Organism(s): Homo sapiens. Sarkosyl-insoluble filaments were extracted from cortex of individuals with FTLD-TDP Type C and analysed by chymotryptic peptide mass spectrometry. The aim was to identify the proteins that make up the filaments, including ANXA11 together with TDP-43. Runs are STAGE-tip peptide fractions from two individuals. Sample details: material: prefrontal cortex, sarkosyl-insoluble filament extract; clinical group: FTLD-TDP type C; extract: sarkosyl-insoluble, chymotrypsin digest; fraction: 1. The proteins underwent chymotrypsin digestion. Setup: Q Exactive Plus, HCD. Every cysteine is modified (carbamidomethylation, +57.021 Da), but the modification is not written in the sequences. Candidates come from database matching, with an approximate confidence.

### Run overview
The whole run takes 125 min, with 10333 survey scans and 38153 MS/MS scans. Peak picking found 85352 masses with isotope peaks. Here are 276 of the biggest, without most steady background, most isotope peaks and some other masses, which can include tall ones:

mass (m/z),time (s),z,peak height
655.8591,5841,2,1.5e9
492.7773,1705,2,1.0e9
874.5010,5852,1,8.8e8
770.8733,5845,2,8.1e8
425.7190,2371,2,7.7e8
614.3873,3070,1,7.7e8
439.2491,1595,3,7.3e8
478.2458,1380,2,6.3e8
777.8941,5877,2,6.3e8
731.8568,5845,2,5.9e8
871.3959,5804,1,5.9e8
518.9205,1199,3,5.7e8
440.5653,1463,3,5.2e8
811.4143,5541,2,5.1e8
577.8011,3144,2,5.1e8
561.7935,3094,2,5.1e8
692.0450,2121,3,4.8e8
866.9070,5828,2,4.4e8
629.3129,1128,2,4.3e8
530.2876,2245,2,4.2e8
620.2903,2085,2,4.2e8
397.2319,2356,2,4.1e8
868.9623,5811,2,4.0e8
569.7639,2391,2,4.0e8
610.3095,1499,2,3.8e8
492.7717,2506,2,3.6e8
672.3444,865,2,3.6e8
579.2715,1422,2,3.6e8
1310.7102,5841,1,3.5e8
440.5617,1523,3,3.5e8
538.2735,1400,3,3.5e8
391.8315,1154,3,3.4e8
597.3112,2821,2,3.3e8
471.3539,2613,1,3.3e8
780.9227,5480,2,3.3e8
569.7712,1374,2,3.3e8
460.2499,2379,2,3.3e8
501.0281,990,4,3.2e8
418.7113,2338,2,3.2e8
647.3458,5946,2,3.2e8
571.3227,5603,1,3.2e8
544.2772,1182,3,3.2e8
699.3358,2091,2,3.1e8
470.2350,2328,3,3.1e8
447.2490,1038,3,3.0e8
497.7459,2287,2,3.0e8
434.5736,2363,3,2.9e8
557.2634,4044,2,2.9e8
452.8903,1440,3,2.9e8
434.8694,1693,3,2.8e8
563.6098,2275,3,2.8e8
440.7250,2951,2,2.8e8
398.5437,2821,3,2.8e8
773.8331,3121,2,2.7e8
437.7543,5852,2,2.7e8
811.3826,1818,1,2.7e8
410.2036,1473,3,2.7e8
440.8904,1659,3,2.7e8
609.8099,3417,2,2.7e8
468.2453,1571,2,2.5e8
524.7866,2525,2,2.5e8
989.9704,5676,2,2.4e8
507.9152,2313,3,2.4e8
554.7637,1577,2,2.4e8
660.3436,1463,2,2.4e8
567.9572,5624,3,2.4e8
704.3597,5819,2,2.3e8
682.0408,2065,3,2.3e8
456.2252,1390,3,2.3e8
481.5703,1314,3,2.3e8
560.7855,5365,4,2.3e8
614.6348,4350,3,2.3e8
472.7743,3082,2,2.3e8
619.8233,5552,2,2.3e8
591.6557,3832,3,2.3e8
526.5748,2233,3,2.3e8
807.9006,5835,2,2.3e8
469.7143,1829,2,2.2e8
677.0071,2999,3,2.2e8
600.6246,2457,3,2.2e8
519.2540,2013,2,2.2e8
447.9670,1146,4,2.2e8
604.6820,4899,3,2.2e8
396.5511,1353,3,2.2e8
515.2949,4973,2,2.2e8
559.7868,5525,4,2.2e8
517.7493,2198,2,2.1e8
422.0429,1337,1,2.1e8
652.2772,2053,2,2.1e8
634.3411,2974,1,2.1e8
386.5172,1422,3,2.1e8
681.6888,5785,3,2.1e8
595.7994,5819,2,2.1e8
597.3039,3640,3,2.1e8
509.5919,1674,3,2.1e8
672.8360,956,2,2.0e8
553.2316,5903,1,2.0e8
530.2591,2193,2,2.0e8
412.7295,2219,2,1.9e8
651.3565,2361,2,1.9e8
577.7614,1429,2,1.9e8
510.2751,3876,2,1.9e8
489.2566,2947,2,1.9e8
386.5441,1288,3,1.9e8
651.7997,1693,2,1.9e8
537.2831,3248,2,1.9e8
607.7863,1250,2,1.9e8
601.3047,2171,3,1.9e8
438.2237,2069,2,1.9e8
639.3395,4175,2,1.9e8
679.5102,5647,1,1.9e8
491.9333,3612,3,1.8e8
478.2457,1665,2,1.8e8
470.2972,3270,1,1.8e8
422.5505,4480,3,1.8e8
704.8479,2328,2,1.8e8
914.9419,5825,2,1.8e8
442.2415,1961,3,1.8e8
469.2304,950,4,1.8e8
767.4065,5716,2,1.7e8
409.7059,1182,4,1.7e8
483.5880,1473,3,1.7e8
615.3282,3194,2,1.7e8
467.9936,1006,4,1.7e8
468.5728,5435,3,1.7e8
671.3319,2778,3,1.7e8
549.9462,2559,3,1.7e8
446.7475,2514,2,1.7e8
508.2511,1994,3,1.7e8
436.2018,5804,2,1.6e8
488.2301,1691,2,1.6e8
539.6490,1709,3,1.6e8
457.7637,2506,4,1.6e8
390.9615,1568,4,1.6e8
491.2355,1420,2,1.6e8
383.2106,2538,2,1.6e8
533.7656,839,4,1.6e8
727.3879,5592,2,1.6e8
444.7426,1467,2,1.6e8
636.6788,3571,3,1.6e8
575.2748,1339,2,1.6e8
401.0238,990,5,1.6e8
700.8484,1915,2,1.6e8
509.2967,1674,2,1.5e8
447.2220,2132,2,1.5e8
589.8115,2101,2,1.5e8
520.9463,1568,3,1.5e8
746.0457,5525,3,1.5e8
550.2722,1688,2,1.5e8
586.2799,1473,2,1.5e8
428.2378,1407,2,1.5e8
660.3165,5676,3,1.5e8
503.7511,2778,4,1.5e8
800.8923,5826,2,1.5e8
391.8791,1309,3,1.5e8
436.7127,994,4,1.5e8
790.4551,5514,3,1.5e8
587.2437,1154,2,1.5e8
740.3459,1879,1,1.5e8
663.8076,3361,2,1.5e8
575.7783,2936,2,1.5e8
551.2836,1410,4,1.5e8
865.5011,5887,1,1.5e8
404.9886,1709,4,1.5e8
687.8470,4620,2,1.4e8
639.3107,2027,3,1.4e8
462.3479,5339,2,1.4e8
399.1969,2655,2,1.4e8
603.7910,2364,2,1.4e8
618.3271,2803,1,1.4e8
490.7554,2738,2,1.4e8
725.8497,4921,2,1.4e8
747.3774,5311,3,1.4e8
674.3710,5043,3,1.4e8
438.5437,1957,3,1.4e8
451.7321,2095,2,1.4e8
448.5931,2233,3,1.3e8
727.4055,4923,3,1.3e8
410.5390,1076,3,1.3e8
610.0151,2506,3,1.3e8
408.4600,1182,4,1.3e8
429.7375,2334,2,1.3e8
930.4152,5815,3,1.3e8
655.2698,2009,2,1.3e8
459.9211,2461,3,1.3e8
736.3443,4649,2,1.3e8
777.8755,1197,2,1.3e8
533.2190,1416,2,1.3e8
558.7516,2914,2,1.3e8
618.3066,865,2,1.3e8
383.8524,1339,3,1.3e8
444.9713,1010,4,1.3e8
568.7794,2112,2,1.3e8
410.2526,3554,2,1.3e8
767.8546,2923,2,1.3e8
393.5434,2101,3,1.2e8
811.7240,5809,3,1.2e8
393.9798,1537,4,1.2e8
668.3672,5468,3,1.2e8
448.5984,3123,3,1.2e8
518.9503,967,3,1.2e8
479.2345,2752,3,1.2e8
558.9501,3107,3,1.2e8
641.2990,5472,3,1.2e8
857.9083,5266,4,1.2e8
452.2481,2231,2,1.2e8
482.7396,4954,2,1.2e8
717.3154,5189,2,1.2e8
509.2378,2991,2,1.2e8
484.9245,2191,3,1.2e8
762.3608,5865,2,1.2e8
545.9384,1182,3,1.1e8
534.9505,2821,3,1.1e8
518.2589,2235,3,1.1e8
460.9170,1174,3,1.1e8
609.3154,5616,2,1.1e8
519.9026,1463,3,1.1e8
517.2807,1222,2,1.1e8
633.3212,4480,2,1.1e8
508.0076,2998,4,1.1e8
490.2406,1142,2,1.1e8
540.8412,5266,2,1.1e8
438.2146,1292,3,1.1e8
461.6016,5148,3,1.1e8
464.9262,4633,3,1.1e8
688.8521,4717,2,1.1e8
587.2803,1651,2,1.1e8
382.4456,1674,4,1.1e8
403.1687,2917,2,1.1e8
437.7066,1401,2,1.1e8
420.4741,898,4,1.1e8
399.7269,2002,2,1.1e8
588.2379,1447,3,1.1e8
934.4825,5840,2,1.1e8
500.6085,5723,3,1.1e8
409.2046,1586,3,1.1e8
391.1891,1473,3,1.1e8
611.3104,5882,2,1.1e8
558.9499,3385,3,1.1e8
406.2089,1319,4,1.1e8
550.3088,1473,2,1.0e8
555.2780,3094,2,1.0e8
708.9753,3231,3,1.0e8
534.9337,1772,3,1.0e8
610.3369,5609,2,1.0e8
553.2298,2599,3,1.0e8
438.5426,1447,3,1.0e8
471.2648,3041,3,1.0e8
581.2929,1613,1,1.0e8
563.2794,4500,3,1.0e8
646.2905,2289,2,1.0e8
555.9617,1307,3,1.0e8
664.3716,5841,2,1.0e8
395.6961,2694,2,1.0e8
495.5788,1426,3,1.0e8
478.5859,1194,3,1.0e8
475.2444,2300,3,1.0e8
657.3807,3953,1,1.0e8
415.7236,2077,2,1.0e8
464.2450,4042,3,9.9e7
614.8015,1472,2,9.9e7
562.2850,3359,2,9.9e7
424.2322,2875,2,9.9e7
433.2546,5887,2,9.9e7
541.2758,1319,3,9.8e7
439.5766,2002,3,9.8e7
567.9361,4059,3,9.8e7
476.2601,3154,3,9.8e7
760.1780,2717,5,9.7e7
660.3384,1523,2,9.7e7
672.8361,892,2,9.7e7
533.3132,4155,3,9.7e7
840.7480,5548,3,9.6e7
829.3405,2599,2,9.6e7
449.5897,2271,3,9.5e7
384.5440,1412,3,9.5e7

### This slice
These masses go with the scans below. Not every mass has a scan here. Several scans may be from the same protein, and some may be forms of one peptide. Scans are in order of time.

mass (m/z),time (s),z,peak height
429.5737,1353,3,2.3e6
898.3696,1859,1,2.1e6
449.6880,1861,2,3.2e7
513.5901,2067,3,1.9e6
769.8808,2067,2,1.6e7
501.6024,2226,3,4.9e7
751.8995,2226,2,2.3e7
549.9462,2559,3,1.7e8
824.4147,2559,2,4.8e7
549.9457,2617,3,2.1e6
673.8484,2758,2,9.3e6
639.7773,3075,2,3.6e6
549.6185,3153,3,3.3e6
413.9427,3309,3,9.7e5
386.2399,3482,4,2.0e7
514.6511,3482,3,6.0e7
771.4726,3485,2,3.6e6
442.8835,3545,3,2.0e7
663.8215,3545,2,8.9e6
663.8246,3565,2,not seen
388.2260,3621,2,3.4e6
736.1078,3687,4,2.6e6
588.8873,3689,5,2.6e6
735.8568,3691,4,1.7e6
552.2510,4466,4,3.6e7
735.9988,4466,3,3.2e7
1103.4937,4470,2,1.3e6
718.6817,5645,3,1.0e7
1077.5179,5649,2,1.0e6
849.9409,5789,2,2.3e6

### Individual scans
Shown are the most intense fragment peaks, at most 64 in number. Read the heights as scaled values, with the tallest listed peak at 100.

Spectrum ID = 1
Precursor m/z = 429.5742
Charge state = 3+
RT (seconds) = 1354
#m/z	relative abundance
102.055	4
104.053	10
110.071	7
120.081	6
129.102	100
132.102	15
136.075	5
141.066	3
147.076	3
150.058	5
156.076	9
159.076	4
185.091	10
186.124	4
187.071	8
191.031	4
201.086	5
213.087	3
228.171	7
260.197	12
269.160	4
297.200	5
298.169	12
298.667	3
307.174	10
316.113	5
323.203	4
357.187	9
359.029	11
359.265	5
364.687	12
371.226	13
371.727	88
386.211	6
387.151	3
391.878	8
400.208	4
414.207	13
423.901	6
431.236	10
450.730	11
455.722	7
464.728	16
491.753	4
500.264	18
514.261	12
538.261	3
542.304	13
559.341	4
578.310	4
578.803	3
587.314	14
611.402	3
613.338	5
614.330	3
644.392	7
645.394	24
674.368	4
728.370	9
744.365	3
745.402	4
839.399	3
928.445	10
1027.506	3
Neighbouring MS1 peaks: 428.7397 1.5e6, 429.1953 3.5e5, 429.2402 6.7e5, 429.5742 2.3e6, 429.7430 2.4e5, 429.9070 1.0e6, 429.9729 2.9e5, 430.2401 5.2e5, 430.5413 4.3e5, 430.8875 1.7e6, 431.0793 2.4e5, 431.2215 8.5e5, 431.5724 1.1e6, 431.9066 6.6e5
Peptide candidates:
1. RAEGKADAEVKL, probability 99%
From: Ganglioside-induced differentiation-associated protein 1 (GDAP1, Q8TB36)
Ion assignments: immonium E (102.055), y1 (132.102), y2 (260.197), b6-H2O 2+ (298.169), b6 2+ (307.174), internal-DAE (316.113), b3 (357.187), y3 (359.265), b7 2+ (364.687), a4 (386.211), internal-ADAE (387.151), b8 2+ (400.208), b4 (414.207), p-NH3 3+ (423.901), b9-H2O 2+ (455.722), b9 2+ (464.728), b10 2+ (514.261), b5 (542.304), y5 (559.341), b11 2+ (578.310), b6 (613.338), y6 (674.368), b7 (728.370), y7 (745.402), b9 (928.445), b10 (1027.506)

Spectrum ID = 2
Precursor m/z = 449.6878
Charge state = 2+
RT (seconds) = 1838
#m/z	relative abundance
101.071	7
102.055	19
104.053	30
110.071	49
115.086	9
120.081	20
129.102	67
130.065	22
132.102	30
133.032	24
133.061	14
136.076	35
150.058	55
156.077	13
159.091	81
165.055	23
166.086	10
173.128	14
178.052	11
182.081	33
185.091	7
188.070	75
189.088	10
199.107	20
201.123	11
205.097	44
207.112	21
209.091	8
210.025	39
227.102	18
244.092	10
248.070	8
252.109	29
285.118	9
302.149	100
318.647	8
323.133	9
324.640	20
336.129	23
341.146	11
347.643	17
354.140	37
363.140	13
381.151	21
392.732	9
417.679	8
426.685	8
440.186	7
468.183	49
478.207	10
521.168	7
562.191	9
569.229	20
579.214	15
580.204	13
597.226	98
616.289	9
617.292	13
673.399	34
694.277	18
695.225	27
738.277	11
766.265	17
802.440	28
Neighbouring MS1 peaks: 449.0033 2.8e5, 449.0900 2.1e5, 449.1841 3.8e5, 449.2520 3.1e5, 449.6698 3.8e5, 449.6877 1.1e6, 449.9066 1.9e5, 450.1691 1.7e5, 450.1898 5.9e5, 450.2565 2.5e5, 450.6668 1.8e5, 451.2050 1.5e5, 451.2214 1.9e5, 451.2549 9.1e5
Peptide candidates:
1. SEHNEPW, probability 95%
From: Ganglioside-induced differentiation-associated protein 1 (GDAP1, Q8TB36)
Ion assignments: immonium E (102.055), immonium H (110.071), immonium W (159.091), a2 (189.088), y1 (205.097), y2 (302.149), internal-NEP-H2O (323.133), b3-H2O (336.129), internal-NEP (341.146), b6 2+ (347.643), b3 (354.140), internal-EHN-H2O (363.140), internal-EHN (381.151), a4 (440.186), b4 (468.183), internal-HNEP (478.207), a5 (569.229), b5-H2O (579.214), b5-NH3 (580.204), b5 (597.226), b6 (694.277)

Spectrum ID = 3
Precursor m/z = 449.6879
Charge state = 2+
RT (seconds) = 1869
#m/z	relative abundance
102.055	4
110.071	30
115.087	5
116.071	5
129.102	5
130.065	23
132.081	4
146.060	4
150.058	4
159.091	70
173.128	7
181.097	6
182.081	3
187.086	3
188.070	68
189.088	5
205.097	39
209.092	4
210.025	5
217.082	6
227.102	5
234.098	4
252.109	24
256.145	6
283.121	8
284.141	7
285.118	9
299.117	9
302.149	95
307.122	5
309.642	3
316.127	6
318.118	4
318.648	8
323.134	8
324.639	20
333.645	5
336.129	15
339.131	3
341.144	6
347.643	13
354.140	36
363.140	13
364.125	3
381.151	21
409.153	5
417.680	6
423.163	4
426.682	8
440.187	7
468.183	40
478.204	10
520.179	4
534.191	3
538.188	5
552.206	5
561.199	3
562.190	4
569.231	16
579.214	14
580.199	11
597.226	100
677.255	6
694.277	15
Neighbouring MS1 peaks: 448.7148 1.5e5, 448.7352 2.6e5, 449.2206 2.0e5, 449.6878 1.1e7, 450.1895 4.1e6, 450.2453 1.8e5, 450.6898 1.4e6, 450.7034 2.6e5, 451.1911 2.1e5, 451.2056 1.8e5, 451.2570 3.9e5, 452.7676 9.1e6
Same precursor as scan 2. Recurring here: that scan's b3, b4, b5, b6, b6 2+, y1 and y2.
Peptide candidates:
1. SEHNEPW, probability 99%
From: Ganglioside-induced differentiation-associated protein 1 (GDAP1, Q8TB36)
Ion assignments: immonium E (102.055), immonium H (110.071), immonium W (159.091), y1-H2O (187.086), a2 (189.088), y1 (205.097), internal-EP-H2O (209.092), b2 (217.082), internal-EP (227.102), internal-HN (252.109), y2-H2O (284.141), b5 2+ (299.117), y2 (302.149), internal-NEP-H2O (323.134), b3-H2O (336.129), b6-NH3 2+ (339.131), internal-NEP (341.144), b6 2+ (347.643), b3 (354.140), internal-EHN-H2O (363.140), internal-EHN (381.151), a4 (440.187), b4 (468.183), internal-HNEP (478.204), a5 (569.231), b5-H2O (579.214), b5-NH3 (580.199), b5 (597.226), b6-NH3 (677.255), b6 (694.277)

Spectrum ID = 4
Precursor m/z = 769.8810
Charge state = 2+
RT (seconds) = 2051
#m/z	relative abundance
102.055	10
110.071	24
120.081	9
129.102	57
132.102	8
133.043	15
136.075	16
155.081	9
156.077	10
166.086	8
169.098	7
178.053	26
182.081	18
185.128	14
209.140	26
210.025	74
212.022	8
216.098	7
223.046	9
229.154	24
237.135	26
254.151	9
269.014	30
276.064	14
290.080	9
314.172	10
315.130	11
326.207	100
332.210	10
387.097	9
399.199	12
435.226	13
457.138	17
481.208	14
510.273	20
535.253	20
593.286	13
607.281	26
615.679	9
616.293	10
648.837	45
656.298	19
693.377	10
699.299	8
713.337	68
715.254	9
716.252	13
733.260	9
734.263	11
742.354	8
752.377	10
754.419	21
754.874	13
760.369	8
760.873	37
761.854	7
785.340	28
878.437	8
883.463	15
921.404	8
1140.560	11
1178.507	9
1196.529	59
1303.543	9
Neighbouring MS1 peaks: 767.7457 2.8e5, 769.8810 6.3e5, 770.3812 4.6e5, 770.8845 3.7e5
Peptide candidates:
1. (+42.01)-AERQEEQRGSPPL, probability 99%
From: Ganglioside-induced differentiation-associated protein 1 (GDAP1, Q8TB36)
Ion assignments: immonium E (102.055), y1 (132.102), y2 (229.154), y3 (326.207), b3 (399.199), b8 2+ (535.253), b10 2+ (607.281), y11 2+ (648.837), b5 (656.298), y7 (754.419), p-H2O 2+ (760.873), b6 (785.340), y8 (883.463), y10 (1140.560), b10-NH3 (1196.529)

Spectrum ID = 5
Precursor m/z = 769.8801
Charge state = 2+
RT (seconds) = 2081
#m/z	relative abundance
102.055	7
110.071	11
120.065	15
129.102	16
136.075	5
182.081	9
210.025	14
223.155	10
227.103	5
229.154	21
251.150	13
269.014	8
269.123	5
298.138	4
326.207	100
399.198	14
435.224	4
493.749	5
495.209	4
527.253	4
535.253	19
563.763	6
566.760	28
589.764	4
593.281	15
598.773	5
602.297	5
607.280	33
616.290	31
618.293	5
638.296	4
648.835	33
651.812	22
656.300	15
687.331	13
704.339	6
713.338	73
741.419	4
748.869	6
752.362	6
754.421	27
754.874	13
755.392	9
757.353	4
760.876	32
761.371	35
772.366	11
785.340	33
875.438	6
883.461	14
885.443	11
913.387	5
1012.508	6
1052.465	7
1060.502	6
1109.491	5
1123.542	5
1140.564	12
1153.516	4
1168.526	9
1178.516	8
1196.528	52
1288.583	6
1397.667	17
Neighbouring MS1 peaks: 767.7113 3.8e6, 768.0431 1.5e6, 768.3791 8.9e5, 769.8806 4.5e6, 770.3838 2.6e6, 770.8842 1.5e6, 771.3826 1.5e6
The same precursor as scan 4. Recurring here: that scan's b8 2+, b10 2+, y2, y3, y7, y8, y10 and y11 2+.
Peptide candidates:
1. (+42.01)-AERQEEQRGSPPL, probability 99%
From: Ganglioside-induced differentiation-associated protein 1 (GDAP1, Q8TB36)
Ion assignments: immonium E (102.055), y2 (229.154), y3 (326.207), b3 (399.198), b4 (527.253), b8 2+ (535.253), b9 2+ (563.763), b10-NH3 2+ (598.773), b10 2+ (607.280), y11 2+ (648.835), b5 (656.300), b12 2+ (704.339), y7 (754.421), p-H2O 2+ (760.876), p-NH3 2+ (761.371), b6 (785.340), y8 (883.461), y9 (1012.508), b8-NH3 (1052.465), b9-NH3 (1109.491), y10-NH3 (1123.542), y10 (1140.564), b10-NH3 (1196.528)

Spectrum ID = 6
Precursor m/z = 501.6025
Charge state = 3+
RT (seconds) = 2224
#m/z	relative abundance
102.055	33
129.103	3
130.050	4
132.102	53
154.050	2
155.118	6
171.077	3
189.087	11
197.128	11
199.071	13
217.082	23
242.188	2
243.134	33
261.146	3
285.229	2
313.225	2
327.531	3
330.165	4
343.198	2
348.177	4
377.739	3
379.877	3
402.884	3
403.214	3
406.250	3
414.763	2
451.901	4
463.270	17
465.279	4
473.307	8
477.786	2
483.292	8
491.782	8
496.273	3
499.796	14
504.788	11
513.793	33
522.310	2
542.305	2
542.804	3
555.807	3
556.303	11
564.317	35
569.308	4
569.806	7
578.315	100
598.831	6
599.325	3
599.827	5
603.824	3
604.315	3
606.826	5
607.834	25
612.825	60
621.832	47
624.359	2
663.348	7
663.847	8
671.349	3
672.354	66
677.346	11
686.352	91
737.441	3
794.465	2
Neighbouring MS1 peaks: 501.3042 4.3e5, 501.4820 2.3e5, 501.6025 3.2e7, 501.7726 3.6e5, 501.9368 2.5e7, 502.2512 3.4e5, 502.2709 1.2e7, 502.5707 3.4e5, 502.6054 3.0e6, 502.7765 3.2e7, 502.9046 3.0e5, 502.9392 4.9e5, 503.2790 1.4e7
Peptide candidates:
1. RIRSQIGNTESEL, probability 99%
From: Ganglioside-induced differentiation-associated protein 1 (GDAP1, Q8TB36)
Ion assignments: immonium E (102.055), y1 (132.102), internal-ES-CO (189.087), internal-ES-H2O (199.071), internal-ES (217.082), y2-H2O (243.134), y2 (261.146), y3-H2O (330.165), y3 (348.177), b6 2+ (377.739), b7 2+ (406.250), b8 2+ (463.270), b9-H2O 2+ (504.788), b9 2+ (513.793), b10-H2O 2+ (569.308), b10-NH3 2+ (569.806), b10 2+ (578.315), b11-H2O 2+ (612.825), b11 2+ (621.832), b5-NH3 (624.359), b12-H2O 2+ (677.346), b12 2+ (686.352), b6-NH3 (737.441), b7-NH3 (794.465)

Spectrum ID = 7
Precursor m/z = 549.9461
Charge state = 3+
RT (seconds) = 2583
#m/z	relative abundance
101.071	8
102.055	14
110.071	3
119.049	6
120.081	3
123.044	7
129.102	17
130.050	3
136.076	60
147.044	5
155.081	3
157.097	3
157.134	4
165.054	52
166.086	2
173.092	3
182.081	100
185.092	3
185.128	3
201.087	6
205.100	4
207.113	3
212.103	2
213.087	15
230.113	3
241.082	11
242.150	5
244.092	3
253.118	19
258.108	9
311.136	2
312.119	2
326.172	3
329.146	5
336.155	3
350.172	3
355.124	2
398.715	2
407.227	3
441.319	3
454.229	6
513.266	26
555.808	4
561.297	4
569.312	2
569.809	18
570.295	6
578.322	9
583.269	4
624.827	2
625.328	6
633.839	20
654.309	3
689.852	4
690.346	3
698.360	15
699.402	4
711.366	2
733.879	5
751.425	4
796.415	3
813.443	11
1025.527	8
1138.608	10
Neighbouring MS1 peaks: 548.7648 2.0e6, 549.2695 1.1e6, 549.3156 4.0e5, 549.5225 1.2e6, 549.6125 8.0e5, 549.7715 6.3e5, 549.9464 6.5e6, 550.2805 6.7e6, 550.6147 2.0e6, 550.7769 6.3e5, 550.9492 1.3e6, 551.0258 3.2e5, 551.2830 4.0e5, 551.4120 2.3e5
Peptide candidates:
1. KKLAEENPDLQEAY, probability 99%
From: Ganglioside-induced differentiation-associated protein 1 (GDAP1, Q8TB36)
Ion assignments: immonium Q (101.071), immonium E (102.055), b2 2+ (129.102), immonium Y (136.076), internal-LA-CO (157.134), internal-AE-CO (173.092), y1 (182.081), internal-PD-CO (185.092), internal-LA (185.128), internal-AE (201.087), internal-NP (212.103), internal-PD (213.087), internal-QE-CO (230.113), internal-LQ (242.150), internal-EN (244.092), y2 (253.118), internal-QE (258.108), internal-QEA-H2O (311.136), internal-PDL (326.172), internal-QEA (329.146), b7-NH3 2+ (398.715), b7 2+ (407.227), b4 (441.319), internal-PDLQ (454.229), b9 2+ (513.266), b10-NH3 2+ (561.297), b10 2+ (569.809), internal-PDLQE (583.269), b11-H2O 2+ (624.827), b11-NH3 2+ (625.328), b11 2+ (633.839), internal-PDLQEA (654.309), b12-NH3 2+ (689.852), b12 2+ (698.360), b6 (699.402), b13 2+ (733.879), b7-NH3 (796.415), b7 (813.443), b9 (1025.527), b10 (1138.608)

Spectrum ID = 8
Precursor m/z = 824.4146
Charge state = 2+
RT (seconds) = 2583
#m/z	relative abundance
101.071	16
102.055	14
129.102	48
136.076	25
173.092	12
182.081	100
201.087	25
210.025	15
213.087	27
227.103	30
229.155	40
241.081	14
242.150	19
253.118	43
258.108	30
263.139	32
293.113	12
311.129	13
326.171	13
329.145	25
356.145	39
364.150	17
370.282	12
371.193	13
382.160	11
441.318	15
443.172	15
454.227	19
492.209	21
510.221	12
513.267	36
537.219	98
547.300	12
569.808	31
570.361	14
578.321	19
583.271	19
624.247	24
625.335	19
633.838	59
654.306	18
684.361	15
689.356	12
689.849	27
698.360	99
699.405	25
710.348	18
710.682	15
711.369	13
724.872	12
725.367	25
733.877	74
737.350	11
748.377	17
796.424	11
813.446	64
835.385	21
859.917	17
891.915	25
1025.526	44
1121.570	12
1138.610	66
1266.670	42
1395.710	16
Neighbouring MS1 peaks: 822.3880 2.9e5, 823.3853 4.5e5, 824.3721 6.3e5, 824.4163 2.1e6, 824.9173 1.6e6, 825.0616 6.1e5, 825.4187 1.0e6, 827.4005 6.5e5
The same neutral mass as scan 7, in a different charge state and at about the same time. Shared peaks include that scan's b9 2+, b10, b10 2+, b11 2+, b12 2+, b13 2+, y1 and y2.
Peptide candidates:
1. KKLAEENPDLQEAY, probability 99%
From: Ganglioside-induced differentiation-associated protein 1 (GDAP1, Q8TB36)
Ion assignments: immonium Q (101.071), immonium E (102.055), immonium Y (136.076), internal-AE-CO (173.092), y1 (182.081), internal-AE (201.087), internal-PD (213.087), internal-LQ (242.150), y2 (253.118), internal-QE (258.108), internal-PDL (326.171), internal-QEA (329.145), y3-H2O (364.150), b3 (370.282), internal-LQE (371.193), y3 (382.160), b4 (441.318), internal-PDLQ (454.227), y4-H2O (492.209), y4 (510.221), b9 2+ (513.267), b10 2+ (569.808), b5 (570.361), internal-PDLQE (583.271), b11 2+ (633.838), internal-PDLQEA (654.306), b12-H2O 2+ (689.356), b12-NH3 2+ (689.849), b12 2+ (698.360), b6 (699.405), b13-H2O 2+ (724.872), b13-NH3 2+ (725.367), b13 2+ (733.877), b7-NH3 (796.424), b7 (813.446), y7 (835.385), b9 (1025.526), b10 (1138.610), b11 (1266.670), b12 (1395.710)

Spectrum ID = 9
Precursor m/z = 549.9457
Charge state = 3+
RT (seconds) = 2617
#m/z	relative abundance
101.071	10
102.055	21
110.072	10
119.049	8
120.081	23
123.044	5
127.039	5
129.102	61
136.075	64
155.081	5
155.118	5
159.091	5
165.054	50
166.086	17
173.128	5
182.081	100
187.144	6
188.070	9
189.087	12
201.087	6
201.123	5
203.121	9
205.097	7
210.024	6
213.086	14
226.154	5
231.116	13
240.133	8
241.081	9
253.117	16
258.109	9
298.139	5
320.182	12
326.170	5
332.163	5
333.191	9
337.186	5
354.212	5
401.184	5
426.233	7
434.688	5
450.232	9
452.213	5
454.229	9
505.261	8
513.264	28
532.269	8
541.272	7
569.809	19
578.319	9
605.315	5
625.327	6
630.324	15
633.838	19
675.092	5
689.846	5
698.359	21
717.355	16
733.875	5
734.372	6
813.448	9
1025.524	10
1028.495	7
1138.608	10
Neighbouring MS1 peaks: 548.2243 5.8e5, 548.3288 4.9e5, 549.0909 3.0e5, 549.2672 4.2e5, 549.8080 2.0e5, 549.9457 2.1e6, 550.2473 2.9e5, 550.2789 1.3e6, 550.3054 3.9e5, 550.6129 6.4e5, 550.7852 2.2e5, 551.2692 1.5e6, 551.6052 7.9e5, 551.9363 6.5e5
Same neutral mass as scan 8, at another charge. Recurring here: that scan's b9 2+, b10, b10 2+, b11 2+, b12 2+, b13 2+, y1 and y2.
Peptide candidates:
1. KKLAEENPDLQEAY, probability 99%
From: Ganglioside-induced differentiation-associated protein 1 (GDAP1, Q8TB36)
Ion assignments: immonium Q (101.071), immonium E (102.055), b2 2+ (129.102), immonium Y (136.075), y1 (182.081), internal-AE (201.087), internal-PD (213.086), y2 (253.117), internal-QE (258.109), internal-PDL (326.170), internal-PDLQ (454.229), b9 2+ (513.264), b10 2+ (569.809), b11-NH3 2+ (625.327), b11 2+ (633.838), b12-NH3 2+ (689.846), b12 2+ (698.359), b13 2+ (733.875), b13 2+ 13C (734.372), b7 (813.448), b9 (1025.524), b10 (1138.608)

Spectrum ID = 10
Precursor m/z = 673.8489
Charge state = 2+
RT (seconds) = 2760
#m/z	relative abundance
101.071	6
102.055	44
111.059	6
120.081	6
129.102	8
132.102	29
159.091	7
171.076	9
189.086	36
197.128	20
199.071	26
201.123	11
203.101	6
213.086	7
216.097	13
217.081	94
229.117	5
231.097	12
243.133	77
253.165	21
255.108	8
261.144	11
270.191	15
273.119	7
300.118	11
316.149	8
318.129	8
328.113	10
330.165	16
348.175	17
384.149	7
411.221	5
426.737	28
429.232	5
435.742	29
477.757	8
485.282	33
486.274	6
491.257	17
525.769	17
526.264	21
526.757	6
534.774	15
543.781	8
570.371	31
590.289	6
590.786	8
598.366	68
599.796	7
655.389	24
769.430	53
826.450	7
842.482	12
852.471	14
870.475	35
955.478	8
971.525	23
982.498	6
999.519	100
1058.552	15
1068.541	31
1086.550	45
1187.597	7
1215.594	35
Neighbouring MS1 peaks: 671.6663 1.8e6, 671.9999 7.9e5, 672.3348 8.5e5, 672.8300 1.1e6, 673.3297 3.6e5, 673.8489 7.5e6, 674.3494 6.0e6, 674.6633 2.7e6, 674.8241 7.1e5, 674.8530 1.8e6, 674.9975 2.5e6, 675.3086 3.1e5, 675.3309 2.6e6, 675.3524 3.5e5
Relative to scan 6, the neutral mass is about 156.10 Da lighter. The peaks in common include scan 6's y1, y2 and y3. Moved by the same mass, divided by the ion's charge: that scan's b9 2+ to 435.742 (b8 2+ here), b11 2+ to 543.781 (b10 2+ here).
Peptide candidates:
1. IRSQIGNTESEL, probability 99%
From: Ganglioside-induced differentiation-associated protein 1 (GDAP1, Q8TB36)
Ion assignments: immonium Q (101.071), immonium E (102.055), y1 (132.102), internal-ES-CO (189.086), internal-ES-H2O (199.071), internal-TE-CO (203.101), internal-TE-H2O (213.086), internal-SQ (216.097), internal-ES (217.081), internal-TE (231.097), y2-H2O (243.133), b2-NH3 (253.165), internal-GNT-H2O (255.108), y2 (261.144), b2 (270.191), internal-GNT (273.119), internal-TES-H2O (300.118), internal-TES (318.129), y3-H2O (330.165), y3 (348.175), b8-H2O 2+ (426.737), b8 2+ (435.742), b4 (485.282), b9-H2O 2+ (491.257), b10-H2O 2+ (534.774), b10 2+ (543.781), a5 (570.371), b5 (598.366), b6 (655.389), b7 (769.430), a8 (842.482), b8-H2O (852.471), b8 (870.475), a9 (971.525), b9-NH3 (982.498), b9 (999.519), a10 (1058.552), b10-H2O (1068.541), b10 (1086.550), a11 (1187.597), b11 (1215.594)

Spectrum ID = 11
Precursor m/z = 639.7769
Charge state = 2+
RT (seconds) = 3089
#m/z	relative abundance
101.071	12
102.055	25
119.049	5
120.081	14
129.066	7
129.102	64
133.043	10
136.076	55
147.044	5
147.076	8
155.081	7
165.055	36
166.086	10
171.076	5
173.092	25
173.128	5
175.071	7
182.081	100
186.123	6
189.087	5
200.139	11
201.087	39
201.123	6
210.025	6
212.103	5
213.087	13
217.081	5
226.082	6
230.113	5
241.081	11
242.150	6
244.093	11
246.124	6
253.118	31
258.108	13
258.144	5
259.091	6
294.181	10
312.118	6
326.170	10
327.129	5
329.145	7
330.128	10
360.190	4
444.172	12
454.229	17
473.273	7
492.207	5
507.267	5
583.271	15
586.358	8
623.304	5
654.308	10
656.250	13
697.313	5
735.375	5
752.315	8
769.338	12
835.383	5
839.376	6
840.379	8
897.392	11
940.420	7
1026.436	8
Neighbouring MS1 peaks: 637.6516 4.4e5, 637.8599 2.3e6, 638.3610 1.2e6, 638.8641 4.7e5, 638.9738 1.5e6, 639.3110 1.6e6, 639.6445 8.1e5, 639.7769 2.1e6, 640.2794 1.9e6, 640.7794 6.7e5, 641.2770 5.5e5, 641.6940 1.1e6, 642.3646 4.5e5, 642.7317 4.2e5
Compared with scan 8, this peptide measures about 369.28 Da lighter. Shared peaks include scan 8's y1, y2 and y7. Shifted by that mass: that scan's b5 to 201.087 (b2 here), b6 to 330.128 (b3 here), b7 to 444.172 (b4 here), b9 to 656.250 (b6 here), b10 to 769.338 (b7 here).
Peptide candidates:
1. AEENPDLQEAY, probability 99%
From: Ganglioside-induced differentiation-associated protein 1 (GDAP1, Q8TB36)
Ion assignments: immonium Q (101.071), immonium E (102.055), immonium Y (136.076), a2 (173.092), y1 (182.081), b2 (201.087), internal-NP (212.103), internal-PD (213.087), internal-EN-H2O (226.082), internal-QE-CO (230.113), internal-EE-H2O (241.081), internal-LQ (242.150), internal-EN (244.093), y2 (253.118), internal-QE (258.108), internal-EE (259.091), b3-H2O (312.118), internal-PDL (326.170), internal-NPD (327.129), internal-QEA (329.145), b3 (330.128), b4 (444.172), internal-PDLQ (454.229), y4-H2O (492.207), internal-PDLQE (583.271), y5 (623.304), internal-PDLQEA (654.308), b6 (656.250), b7-NH3 (752.315), b7 (769.338), y7 (835.383), b8 (897.392), b9 (1026.436)

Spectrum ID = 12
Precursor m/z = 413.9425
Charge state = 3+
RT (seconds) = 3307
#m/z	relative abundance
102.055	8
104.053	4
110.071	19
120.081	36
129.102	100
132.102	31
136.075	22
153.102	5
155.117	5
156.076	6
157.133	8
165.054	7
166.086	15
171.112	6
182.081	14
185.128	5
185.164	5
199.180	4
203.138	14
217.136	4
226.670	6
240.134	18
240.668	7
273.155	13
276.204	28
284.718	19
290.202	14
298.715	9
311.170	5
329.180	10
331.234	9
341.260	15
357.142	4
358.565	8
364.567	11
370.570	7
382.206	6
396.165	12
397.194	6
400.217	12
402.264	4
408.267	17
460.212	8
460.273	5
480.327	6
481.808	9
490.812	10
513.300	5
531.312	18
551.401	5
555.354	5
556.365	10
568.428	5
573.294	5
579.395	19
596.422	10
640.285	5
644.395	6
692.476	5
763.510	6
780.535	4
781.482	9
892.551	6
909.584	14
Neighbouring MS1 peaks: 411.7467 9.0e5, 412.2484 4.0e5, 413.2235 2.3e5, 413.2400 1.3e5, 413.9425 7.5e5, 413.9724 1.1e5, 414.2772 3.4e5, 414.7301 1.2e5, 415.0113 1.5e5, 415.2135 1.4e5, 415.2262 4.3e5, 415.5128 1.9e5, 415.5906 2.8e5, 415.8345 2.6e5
Peptide candidates:
1. KVRLVIAEKAL, probability 99%
From: Ganglioside-induced differentiation-associated protein 1 (GDAP1, Q8TB36)
Ion assignments: immonium E (102.055), y1 (132.102), y2-H2O (185.128), y2 (203.138), b4-NH3 2+ (240.668), b5-NH3 2+ (290.202), b5 2+ (298.715), internal-AEK-H2O (311.170), internal-AEK (329.180), y3 (331.234), internal-AEKA (400.217), p-NH3 3+ (408.267), y4 (460.273), b4-NH3 (480.327), y5-H2O (513.300), y5 (531.312), y10 2+ (556.365), a5 (568.428), b5-NH3 (579.395), b5 (596.422), y6 (644.395), b6-NH3 (692.476), b7-NH3 (763.510), b7 (780.535), b8-NH3 (892.551), b8 (909.584)

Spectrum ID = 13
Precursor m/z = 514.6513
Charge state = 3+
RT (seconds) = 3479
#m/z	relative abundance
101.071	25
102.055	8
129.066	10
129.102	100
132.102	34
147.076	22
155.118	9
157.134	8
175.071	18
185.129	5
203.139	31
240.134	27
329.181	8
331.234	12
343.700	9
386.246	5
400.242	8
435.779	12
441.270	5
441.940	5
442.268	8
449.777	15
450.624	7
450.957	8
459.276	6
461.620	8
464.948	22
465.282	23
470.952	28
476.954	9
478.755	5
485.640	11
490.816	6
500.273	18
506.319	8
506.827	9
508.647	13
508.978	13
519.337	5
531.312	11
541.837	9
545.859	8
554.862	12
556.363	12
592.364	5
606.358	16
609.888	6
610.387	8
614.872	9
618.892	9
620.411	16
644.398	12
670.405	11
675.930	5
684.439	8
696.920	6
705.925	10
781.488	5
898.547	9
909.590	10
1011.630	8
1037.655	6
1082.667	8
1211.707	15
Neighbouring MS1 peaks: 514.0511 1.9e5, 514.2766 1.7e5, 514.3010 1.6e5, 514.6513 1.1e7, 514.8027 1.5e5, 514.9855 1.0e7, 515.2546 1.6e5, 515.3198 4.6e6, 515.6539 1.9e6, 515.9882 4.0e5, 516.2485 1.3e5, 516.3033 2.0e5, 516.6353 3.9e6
Against scan 12, the neutral mass is about 302.13 Da heavier. The peaks in common include that scan's y1, y2, y3, y5, y6 and y10 2+. Shifted by that mass, divided by the ion's charge: that scan's b5 to 898.547 (b8 here), b5 2+ to 449.777 (b8 2+ here), b7 to 1082.667 (b10 here), b8 to 1211.707 (b11 here).
Peptide candidates:
1. SSQKVRLVIAEKAL, probability 99%
From: Ganglioside-induced differentiation-associated protein 1 (GDAP1, Q8TB36)
Ion assignments: immonium Q (101.071), immonium E (102.055), y1 (132.102), a2 (147.076), b2 (175.071), y2-H2O (185.129), y2 (203.139), internal-AEK (329.181), y3 (331.234), b6 2+ (343.700), b7 2+ (400.242), y4-H2O (442.268), b8 2+ (449.777), y13 3+ (485.640), b9 2+ (506.319), y9 2+ (506.827), p-H2O 3+ (508.647), p-NH3 3+ (508.978), y5 (531.312), b10 2+ (541.837), y10 2+ (556.363), b11 2+ (606.358), y11 2+ (620.411), y6 (644.398), b12 2+ (670.405), y12-NH3 2+ (675.930), y12 2+ (684.439), b13-H2O 2+ (696.920), b13 2+ (705.925), b8 (898.547), b9 (1011.630), b10 (1082.667), b11 (1211.707)

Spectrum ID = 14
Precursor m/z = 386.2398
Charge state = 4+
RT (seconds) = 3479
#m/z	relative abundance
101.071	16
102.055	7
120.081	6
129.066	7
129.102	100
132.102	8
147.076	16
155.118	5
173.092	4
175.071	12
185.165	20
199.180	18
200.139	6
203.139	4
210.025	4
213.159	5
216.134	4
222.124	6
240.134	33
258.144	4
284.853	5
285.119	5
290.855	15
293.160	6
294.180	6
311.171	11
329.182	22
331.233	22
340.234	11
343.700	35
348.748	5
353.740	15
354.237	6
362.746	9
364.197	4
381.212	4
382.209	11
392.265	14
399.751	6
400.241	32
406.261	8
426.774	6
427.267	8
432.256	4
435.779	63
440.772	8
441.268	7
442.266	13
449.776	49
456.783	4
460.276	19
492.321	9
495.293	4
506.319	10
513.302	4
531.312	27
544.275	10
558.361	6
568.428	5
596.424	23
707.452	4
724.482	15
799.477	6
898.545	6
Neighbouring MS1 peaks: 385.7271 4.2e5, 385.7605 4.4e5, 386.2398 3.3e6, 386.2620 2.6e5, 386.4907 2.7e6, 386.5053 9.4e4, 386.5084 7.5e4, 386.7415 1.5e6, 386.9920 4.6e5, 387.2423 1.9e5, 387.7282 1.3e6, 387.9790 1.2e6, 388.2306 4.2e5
The same neutral mass as scan 13, at another charge and at about the same time. The peaks in common include that scan's b7 2+, b8, b8 2+, b9 2+, y1, y2, y3 and y5.
Peptide candidates:
1. SSQKVRLVIAEKAL, probability 99%
From: Ganglioside-induced differentiation-associated protein 1 (GDAP1, Q8TB36)
Ion assignments: immonium Q (101.071), immonium E (102.055), y1 (132.102), a2 (147.076), b2 (175.071), y2 (203.139), b3-H2O (285.119), internal-AEK-H2O (311.171), internal-AEK (329.182), y3 (331.233), b6 2+ (343.700), b7 2+ (400.241), b8-H2O 2+ (440.772), b8-NH3 2+ (441.268), y4-H2O (442.266), b8 2+ (449.776), y4 (460.276), b9 2+ (506.319), y5-H2O (513.302), y5 (531.312), b7 (799.477), b8 (898.545)

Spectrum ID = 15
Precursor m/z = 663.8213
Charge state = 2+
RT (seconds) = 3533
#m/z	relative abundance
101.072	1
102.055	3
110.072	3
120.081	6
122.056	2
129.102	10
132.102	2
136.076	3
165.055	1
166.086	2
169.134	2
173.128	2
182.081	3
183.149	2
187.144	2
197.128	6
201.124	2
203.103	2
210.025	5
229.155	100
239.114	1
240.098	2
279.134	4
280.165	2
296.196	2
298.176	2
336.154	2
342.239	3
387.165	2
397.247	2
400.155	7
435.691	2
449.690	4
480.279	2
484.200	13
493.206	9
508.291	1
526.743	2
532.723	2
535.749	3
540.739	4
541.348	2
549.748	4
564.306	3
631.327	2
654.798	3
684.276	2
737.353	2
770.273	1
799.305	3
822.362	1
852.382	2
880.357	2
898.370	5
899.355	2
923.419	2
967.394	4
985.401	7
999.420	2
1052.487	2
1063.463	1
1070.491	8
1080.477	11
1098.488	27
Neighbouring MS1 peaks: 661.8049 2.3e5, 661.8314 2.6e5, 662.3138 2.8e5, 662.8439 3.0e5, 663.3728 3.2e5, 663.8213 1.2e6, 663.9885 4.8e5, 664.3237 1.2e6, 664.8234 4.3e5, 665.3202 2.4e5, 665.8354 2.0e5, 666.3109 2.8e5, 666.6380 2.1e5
Peptide candidates:
1. KCEEHDVSLPL, probability 99%
From: Ganglioside-induced differentiation-associated protein 1 (GDAP1, Q8TB36)
Ion assignments: immonium E (102.055), immonium H (110.072), y1 (132.102), internal-SL-CO (173.128), internal-SL (201.124), y2 (229.155), internal-SLP-H2O (280.165), internal-SLP (298.176), y3 (342.239), internal-VSLP (397.247), b6 2+ (400.155), b7 2+ (449.690), b8-H2O 2+ (484.200), b8 2+ (493.206), b9-H2O 2+ (540.739), b9 2+ (549.748), b5 (684.276), b6 (799.305), b7-H2O (880.357), b7 (898.370), b8-H2O (967.394), b8 (985.401), a9 (1070.491), b9-H2O (1080.477), b9 (1098.488)

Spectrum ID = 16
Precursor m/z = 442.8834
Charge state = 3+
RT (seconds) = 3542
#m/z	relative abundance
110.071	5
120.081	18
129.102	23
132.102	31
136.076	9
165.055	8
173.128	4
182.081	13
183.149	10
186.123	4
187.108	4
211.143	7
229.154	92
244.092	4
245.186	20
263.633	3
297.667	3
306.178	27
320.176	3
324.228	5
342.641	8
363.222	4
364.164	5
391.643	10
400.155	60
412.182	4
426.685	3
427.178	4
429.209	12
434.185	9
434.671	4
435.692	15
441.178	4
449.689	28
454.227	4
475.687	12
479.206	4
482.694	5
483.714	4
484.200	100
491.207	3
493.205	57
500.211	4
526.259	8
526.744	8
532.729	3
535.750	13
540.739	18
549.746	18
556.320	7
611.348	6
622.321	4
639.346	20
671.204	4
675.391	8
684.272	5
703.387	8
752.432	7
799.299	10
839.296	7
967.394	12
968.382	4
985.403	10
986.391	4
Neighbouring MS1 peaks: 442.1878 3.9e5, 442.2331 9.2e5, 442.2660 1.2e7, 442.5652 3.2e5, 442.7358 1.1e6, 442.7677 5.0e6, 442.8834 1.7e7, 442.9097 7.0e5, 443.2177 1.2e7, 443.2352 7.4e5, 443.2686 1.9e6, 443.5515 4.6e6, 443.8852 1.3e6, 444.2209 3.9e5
The same neutral mass as scan 15, in a different charge state and at about the same time. Shared peaks include that scan's b6, b6 2+, b7 2+, b8, b8 2+, b9 2+, y1 and y2.
Peptide candidates:
1. KCEEHDVSLPL, probability 99%
From: Ganglioside-induced differentiation-associated protein 1 (GDAP1, Q8TB36)
Ion assignments: immonium H (110.071), y1 (132.102), internal-VS (187.108), y2-H2O (211.143), y2 (229.154), y3-H2O (324.228), b5 2+ (342.641), b6-NH3 2+ (391.643), b6 2+ (400.155), b7-NH3 2+ (441.178), b7 2+ (449.689), b8-H2O 2+ (484.200), b8 2+ (493.205), b9-H2O 2+ (540.739), b9 2+ (549.746), b5 (684.272), b6 (799.299), b8-H2O (967.394), b8-NH3 (968.382), b8 (985.403)

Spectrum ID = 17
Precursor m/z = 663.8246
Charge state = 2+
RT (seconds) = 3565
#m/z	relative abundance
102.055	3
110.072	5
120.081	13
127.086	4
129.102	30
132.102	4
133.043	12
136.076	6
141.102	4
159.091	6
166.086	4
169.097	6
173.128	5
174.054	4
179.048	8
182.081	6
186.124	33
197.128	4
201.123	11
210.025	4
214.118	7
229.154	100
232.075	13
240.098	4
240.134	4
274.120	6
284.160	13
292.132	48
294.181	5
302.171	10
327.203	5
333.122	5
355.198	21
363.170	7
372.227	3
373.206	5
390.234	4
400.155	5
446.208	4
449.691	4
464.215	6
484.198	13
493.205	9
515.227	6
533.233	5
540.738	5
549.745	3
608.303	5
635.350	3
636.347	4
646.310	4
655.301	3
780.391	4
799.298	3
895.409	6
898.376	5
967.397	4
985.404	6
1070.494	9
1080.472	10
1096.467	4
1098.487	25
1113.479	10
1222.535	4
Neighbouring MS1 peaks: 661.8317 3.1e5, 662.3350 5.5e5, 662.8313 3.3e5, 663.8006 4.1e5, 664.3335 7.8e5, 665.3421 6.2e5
Same neutral mass as scan 16, at another charge and at about the same time. Shared peaks include scan 16's b6, b6 2+, b7 2+, b8, b8 2+, b9 2+, y1 and y2.
Peptide candidates:
1. KCEEHDVSLPL, probability 90%
From: Ganglioside-induced differentiation-associated protein 1 (GDAP1, Q8TB36)
Ion assignments: immonium E (102.055), immonium H (110.072), y1 (132.102), immonium C(cam) (133.043), y2 (229.154), b6 2+ (400.155), b7 2+ (449.691), b8-H2O 2+ (484.198), b8 2+ (493.205), b9-H2O 2+ (540.738), b9 2+ (549.745), p-NH3 2+ (655.301), b6 (799.298), b7 (898.376), b8-H2O (967.397), b8 (985.404), a9 (1070.494), b9-H2O (1080.472), b9 (1098.487)

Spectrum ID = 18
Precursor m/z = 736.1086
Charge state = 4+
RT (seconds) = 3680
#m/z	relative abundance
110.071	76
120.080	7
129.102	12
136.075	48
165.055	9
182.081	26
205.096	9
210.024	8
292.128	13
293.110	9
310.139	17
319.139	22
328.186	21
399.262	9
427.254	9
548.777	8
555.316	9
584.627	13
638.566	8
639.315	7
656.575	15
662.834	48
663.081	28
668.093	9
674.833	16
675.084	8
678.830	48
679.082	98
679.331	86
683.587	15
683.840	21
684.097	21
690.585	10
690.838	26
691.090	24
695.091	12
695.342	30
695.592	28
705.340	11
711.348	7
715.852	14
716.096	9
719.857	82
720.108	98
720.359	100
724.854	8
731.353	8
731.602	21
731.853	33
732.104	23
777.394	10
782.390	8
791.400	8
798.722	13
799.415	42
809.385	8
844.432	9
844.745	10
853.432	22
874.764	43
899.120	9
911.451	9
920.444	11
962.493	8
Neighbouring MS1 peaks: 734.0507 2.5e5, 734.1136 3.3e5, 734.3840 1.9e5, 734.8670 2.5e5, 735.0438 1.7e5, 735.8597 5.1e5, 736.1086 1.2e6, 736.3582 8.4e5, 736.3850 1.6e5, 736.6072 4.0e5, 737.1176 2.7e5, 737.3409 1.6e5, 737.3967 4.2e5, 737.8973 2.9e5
Peptide candidates:
1. LDERTPRLMPDKESM(+15.99)YYPRVQHY via the M+1 peak, probability 90%
From: Ganglioside-induced differentiation-associated protein 1 (GDAP1, Q8TB36)
Ion assignments: immonium H (110.071), immonium Y (136.075), y1 (182.081), y2 (319.139), b11 2+ (662.834), y21 4+ (678.830), y21 4+ 13C (679.082), y21 4+ 13C2 (679.331), b6-NH3 (695.342), p-CH4SO 4+ (719.857), p-CH4SO 4+ 13C (720.108), p-CH4SO 4+ 13C2 (720.359), p-H2O 4+ (731.353), p-NH3 4+ (731.602), p-NH3 4+ 13C (731.853), p-NH3 4+ 13C2 (732.104), y6-NH3 (782.390), b13 2+ (791.400), y6 (799.415), b21 3+ (874.764), b22 3+ (920.444), y7 (962.493)

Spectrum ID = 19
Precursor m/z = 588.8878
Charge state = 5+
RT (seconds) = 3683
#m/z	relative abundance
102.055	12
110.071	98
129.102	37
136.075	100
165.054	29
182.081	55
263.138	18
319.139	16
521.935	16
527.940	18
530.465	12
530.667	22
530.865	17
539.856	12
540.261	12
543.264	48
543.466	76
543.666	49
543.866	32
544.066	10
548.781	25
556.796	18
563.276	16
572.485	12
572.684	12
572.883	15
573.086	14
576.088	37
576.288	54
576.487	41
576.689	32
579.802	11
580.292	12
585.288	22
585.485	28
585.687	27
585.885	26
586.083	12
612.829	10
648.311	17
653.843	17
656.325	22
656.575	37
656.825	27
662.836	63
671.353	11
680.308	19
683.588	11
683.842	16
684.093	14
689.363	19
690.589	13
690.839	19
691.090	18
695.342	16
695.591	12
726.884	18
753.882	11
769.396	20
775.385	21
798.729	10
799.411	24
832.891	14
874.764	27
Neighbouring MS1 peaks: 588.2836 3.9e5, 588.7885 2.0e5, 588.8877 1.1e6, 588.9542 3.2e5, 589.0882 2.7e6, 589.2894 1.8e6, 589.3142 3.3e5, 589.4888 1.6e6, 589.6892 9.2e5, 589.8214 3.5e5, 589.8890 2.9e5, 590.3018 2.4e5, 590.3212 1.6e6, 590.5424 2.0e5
Peptide candidates:
1. LDERTPRLMPDKESM(+15.99)YYPRVQHY, probability 90%
From: Ganglioside-induced differentiation-associated protein 1 (GDAP1, Q8TB36)
Ion assignments: immonium E (102.055), immonium H (110.071), immonium Y (136.075), y1 (182.081), y2 (319.139), b13 3+ (527.940), y21 5+ (543.264), y21 5+ 13C (543.466), y21 5+ 13C2 (543.666), y21 5+ 13C3 (543.866), b9 2+ (556.796), y8 2+ (563.276), p-CH4SO 5+ (576.088), p-CH4SO 5+ 13C (576.288), p-CH4SO 5+ 13C2 (576.487), p-CH4SO 5+ 13C3 (576.689), p-H2O 5+ (585.288), p-NH3 5+ (585.485), p-NH3 5+ 13C (585.687), p-NH3 5+ 13C2 (585.885), p-NH3 5+ 13C3 (586.083), y10-CH4SO 2+ (648.311), b11 2+ (662.836), y10 2+ (680.308), b12 2+ (726.884), b21 3+ (874.764)

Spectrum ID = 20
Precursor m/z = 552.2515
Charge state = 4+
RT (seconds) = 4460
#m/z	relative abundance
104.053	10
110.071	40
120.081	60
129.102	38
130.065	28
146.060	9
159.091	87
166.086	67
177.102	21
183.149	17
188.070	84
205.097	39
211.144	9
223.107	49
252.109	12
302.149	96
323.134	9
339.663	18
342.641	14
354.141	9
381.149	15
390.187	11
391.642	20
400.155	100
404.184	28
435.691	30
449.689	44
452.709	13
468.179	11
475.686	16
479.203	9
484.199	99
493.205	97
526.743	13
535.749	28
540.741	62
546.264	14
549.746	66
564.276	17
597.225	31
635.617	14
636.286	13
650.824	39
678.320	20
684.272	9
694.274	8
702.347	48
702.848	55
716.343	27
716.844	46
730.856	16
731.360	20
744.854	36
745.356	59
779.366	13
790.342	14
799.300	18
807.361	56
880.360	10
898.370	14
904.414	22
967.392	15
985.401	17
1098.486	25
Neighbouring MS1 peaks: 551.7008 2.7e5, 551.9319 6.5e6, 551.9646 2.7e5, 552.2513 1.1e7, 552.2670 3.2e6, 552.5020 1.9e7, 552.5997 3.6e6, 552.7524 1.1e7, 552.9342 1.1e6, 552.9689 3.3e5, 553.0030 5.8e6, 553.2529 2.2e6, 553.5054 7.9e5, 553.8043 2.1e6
Against scan 17, this peptide measures about 879.34 Da heavier. Recurring here: scan 17's b6, b6 2+, b7, b7 2+, b8, b8 2+, b9 and b9 2+.
Peptide candidates:
1. KCEEHDVSLPLSEHNEPW, probability 90%
From: Ganglioside-induced differentiation-associated protein 1 (GDAP1, Q8TB36)
Ion assignments: immonium H (110.071), immonium W (159.091), internal-LP-CO (183.149), y1 (205.097), internal-LP (211.144), internal-HN (252.109), y2 (302.149), b5 2+ (342.641), internal-SEH (354.141), internal-EHN (381.149), b6-NH3 2+ (391.642), b6 2+ (400.155), b7 2+ (449.689), internal-SEHN (468.179), b8-H2O 2+ (484.199), b8 2+ (493.205), b9-H2O 2+ (540.741), b9 2+ (549.746), internal-PLSEH (564.276), b16 3+ (635.617), internal-PLSEHN (678.320), b5 (684.272), b6 (799.300), b7-H2O (880.360), b7 (898.370), b8-H2O (967.392), b8 (985.401), b9 (1098.486)

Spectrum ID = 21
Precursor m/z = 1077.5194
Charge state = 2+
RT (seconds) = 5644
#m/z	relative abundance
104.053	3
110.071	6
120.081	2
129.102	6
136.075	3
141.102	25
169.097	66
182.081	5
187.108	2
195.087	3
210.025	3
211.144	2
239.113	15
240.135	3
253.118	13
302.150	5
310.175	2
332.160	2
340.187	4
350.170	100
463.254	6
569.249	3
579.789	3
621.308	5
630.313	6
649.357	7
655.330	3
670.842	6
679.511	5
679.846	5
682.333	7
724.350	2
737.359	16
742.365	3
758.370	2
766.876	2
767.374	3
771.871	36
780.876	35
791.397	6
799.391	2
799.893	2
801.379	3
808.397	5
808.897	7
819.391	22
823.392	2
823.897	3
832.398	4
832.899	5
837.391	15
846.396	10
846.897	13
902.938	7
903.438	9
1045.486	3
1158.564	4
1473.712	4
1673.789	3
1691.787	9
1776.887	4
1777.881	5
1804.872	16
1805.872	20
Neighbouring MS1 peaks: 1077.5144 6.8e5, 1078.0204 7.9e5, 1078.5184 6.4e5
Peptide candidates:
1. THGCILHPELTVDSMIPAY, probability 99%
From: Ganglioside-induced differentiation-associated protein 1 (GDAP1, Q8TB36)
Ion assignments: immonium M (104.053), immonium H (110.071), immonium Y (136.075), internal-PA-CO (141.102), internal-PA (169.097), y1 (182.081), internal-HG (195.087), internal-IP (211.144), b2 (239.113), y2 (253.118), y3-H2O (332.160), internal-PEL (340.187), y3 (350.170), y4 (463.254), b5 (569.249), b10 2+ (579.789), b11-H2O 2+ (621.308), b11 2+ (630.313), internal-PELTVD (655.330), b12-H2O 2+ (670.842), b12 2+ (679.846), b6 (682.333), b13 2+ (737.359), b14-H2O 2+ (771.871), b14 2+ (780.876), a7 (791.397), b7-H2O (801.379), b7 (819.391), b15-H2O 2+ (837.391), b15 2+ (846.396), b15 2+ 13C (846.897), b16 2+ (902.938), b16 2+ 13C (903.438), b9 (1045.486), b10 (1158.564), b13 (1473.712), b15 (1691.787), b16 (1804.872), b16 13C (1805.872)

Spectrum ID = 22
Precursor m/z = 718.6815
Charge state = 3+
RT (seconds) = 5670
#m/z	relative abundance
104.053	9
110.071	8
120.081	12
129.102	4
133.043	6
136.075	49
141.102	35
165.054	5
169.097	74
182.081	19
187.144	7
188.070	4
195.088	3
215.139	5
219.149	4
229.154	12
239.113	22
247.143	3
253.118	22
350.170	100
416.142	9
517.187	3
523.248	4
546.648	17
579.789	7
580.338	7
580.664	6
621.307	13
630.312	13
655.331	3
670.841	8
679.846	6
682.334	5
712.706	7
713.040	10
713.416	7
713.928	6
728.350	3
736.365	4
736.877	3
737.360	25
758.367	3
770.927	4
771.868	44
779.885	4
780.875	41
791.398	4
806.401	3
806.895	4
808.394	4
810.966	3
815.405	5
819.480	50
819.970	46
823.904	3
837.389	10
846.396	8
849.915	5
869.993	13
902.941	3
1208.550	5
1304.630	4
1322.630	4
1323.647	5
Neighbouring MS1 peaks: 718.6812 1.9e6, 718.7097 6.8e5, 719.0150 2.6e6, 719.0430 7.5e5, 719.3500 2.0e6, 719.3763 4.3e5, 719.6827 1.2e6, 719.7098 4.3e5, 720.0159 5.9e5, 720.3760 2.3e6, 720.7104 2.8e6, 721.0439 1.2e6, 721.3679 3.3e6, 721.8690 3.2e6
The same neutral mass as scan 21, at another charge and at about the same time. Recurring here: that scan's b12 2+, b13 2+, b14 2+, b15 2+, b16 2+, y1, y2 and y3.
Peptide candidates:
1. THGCILHPELTVDSMIPAY, probability 99%
From: Ganglioside-induced differentiation-associated protein 1 (GDAP1, Q8TB36)
Ion assignments: immonium M (104.053), immonium H (110.071), immonium C(cam) (133.043), immonium Y (136.075), internal-PA-CO (141.102), internal-PA (169.097), y1 (182.081), internal-LT-CO (187.144), internal-HG (195.088), internal-LT (215.139), b2 (239.113), y2 (253.118), y3 (350.170), b9 2+ (523.248), b10 2+ (579.789), b11-H2O 2+ (621.307), b11 2+ (630.312), internal-PELTVD (655.331), b12-H2O 2+ (670.841), b12 2+ (679.846), b6 (682.334), b13-H2O 2+ (728.350), b13 2+ (737.360), b14-H2O 2+ (771.868), b14 2+ (780.875), b15-H2O 2+ (837.389), b15 2+ (846.396), b16 2+ (902.941)

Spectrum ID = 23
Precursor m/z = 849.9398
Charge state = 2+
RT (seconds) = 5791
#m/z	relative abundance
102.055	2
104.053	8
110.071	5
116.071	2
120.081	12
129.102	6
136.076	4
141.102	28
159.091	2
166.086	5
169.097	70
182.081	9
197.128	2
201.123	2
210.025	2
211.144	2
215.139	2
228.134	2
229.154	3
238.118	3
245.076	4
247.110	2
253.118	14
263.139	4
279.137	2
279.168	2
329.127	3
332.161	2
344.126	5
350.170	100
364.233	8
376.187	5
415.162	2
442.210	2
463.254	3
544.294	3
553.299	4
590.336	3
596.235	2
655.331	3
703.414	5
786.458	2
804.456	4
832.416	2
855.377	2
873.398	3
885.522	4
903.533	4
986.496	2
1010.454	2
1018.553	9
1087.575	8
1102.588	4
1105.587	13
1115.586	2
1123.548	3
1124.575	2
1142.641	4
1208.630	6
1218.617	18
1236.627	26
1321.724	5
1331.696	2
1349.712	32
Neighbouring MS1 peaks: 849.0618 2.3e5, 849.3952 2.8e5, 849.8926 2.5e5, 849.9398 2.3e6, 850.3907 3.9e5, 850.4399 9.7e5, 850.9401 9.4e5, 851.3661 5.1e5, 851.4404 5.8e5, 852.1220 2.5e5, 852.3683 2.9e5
Relative to scan 22, this peptide measures about 455.16 Da lighter. The peaks in common include scan 22's y1, y2 and y3. Shifted by that mass, divided by the ion's charge: scan 22's b14 2+ to 553.299 (b10 2+ here).
Peptide candidates:
1. ILHPELTVDSMIPAY, probability 99%
From: Ganglioside-induced differentiation-associated protein 1 (GDAP1, Q8TB36)
Ion assignments: immonium E (102.055), immonium M (104.053), immonium H (110.071), immonium Y (136.076), internal-PA-CO (141.102), internal-PA (169.097), y1 (182.081), internal-LT-H2O (197.128), internal-TV (201.123), internal-IP (211.144), internal-LT (215.139), y2 (253.118), y3-H2O (332.161), y3 (350.170), b3 (364.233), y4 (463.254), b10-H2O 2+ (544.294), b10 2+ (553.299), internal-PELTVD (655.331), b6 (703.414), b7 (804.456), b8-H2O (885.522), b8 (903.533), b9 (1018.553), b10-H2O (1087.575), b10 (1105.587), a11 (1208.630), b11-H2O (1218.617), b11 (1236.627), a12 (1321.724), b12-H2O (1331.696), b12 (1349.712)

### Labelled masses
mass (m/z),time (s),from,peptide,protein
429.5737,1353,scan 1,RAEGKADAEVKL,GDAP1
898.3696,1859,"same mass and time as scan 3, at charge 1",SEHNEPW,GDAP1
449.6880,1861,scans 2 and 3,SEHNEPW,GDAP1
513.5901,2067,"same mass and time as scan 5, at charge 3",(+42.01)-AERQEEQRGSPPL,GDAP1
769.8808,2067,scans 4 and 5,(+42.01)-AERQEEQRGSPPL,GDAP1
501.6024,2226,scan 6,RIRSQIGNTESEL,GDAP1
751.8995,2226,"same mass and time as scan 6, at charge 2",RIRSQIGNTESEL,GDAP1
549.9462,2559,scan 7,KKLAEENPDLQEAY,GDAP1
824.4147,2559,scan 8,KKLAEENPDLQEAY,GDAP1
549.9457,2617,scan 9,KKLAEENPDLQEAY,GDAP1
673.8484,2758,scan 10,IRSQIGNTESEL,GDAP1
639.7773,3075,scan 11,AEENPDLQEAY,GDAP1
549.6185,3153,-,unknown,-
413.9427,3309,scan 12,KVRLVIAEKAL,GDAP1
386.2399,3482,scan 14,SSQKVRLVIAEKAL,GDAP1
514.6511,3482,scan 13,SSQKVRLVIAEKAL,GDAP1
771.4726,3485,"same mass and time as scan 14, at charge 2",SSQKVRLVIAEKAL,GDAP1
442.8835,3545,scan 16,KCEEHDVSLPL,GDAP1
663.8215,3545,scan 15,KCEEHDVSLPL,GDAP1
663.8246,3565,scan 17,KCEEHDVSLPL,GDAP1
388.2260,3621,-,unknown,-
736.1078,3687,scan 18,LDERTPRLMPDKESM(+15.99)YYPRVQHY via the M+1 peak,GDAP1
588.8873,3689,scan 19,LDERTPRLMPDKESM(+15.99)YYPRVQHY,GDAP1
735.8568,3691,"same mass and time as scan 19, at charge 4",LDERTPRLMPDKESM(+15.99)YYPRVQHY,GDAP1
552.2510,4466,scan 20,KCEEHDVSLPLSEHNEPW,GDAP1
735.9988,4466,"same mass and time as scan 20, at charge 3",KCEEHDVSLPLSEHNEPW,GDAP1
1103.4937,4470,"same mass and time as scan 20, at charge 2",KCEEHDVSLPLSEHNEPW,GDAP1
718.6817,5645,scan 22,THGCILHPELTVDSMIPAY,GDAP1
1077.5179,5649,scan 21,THGCILHPELTVDSMIPAY,GDAP1
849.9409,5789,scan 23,ILHPELTVDSMIPAY,GDAP1

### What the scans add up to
- Scans 1, 2, 3, 4, 5, 6, 7, 8, 9, 10, 11, 12, 13, 14, 15, 16, 17, 18, 19, 20, 21, 22 and 23: 14 peptides of Ganglioside-induced differentiation-associated protein 1 (GDAP1, Q8TB36). These scans cover residues 2-26, 36-67, 102-124, 137-155 and 159-185 of its 358 residues.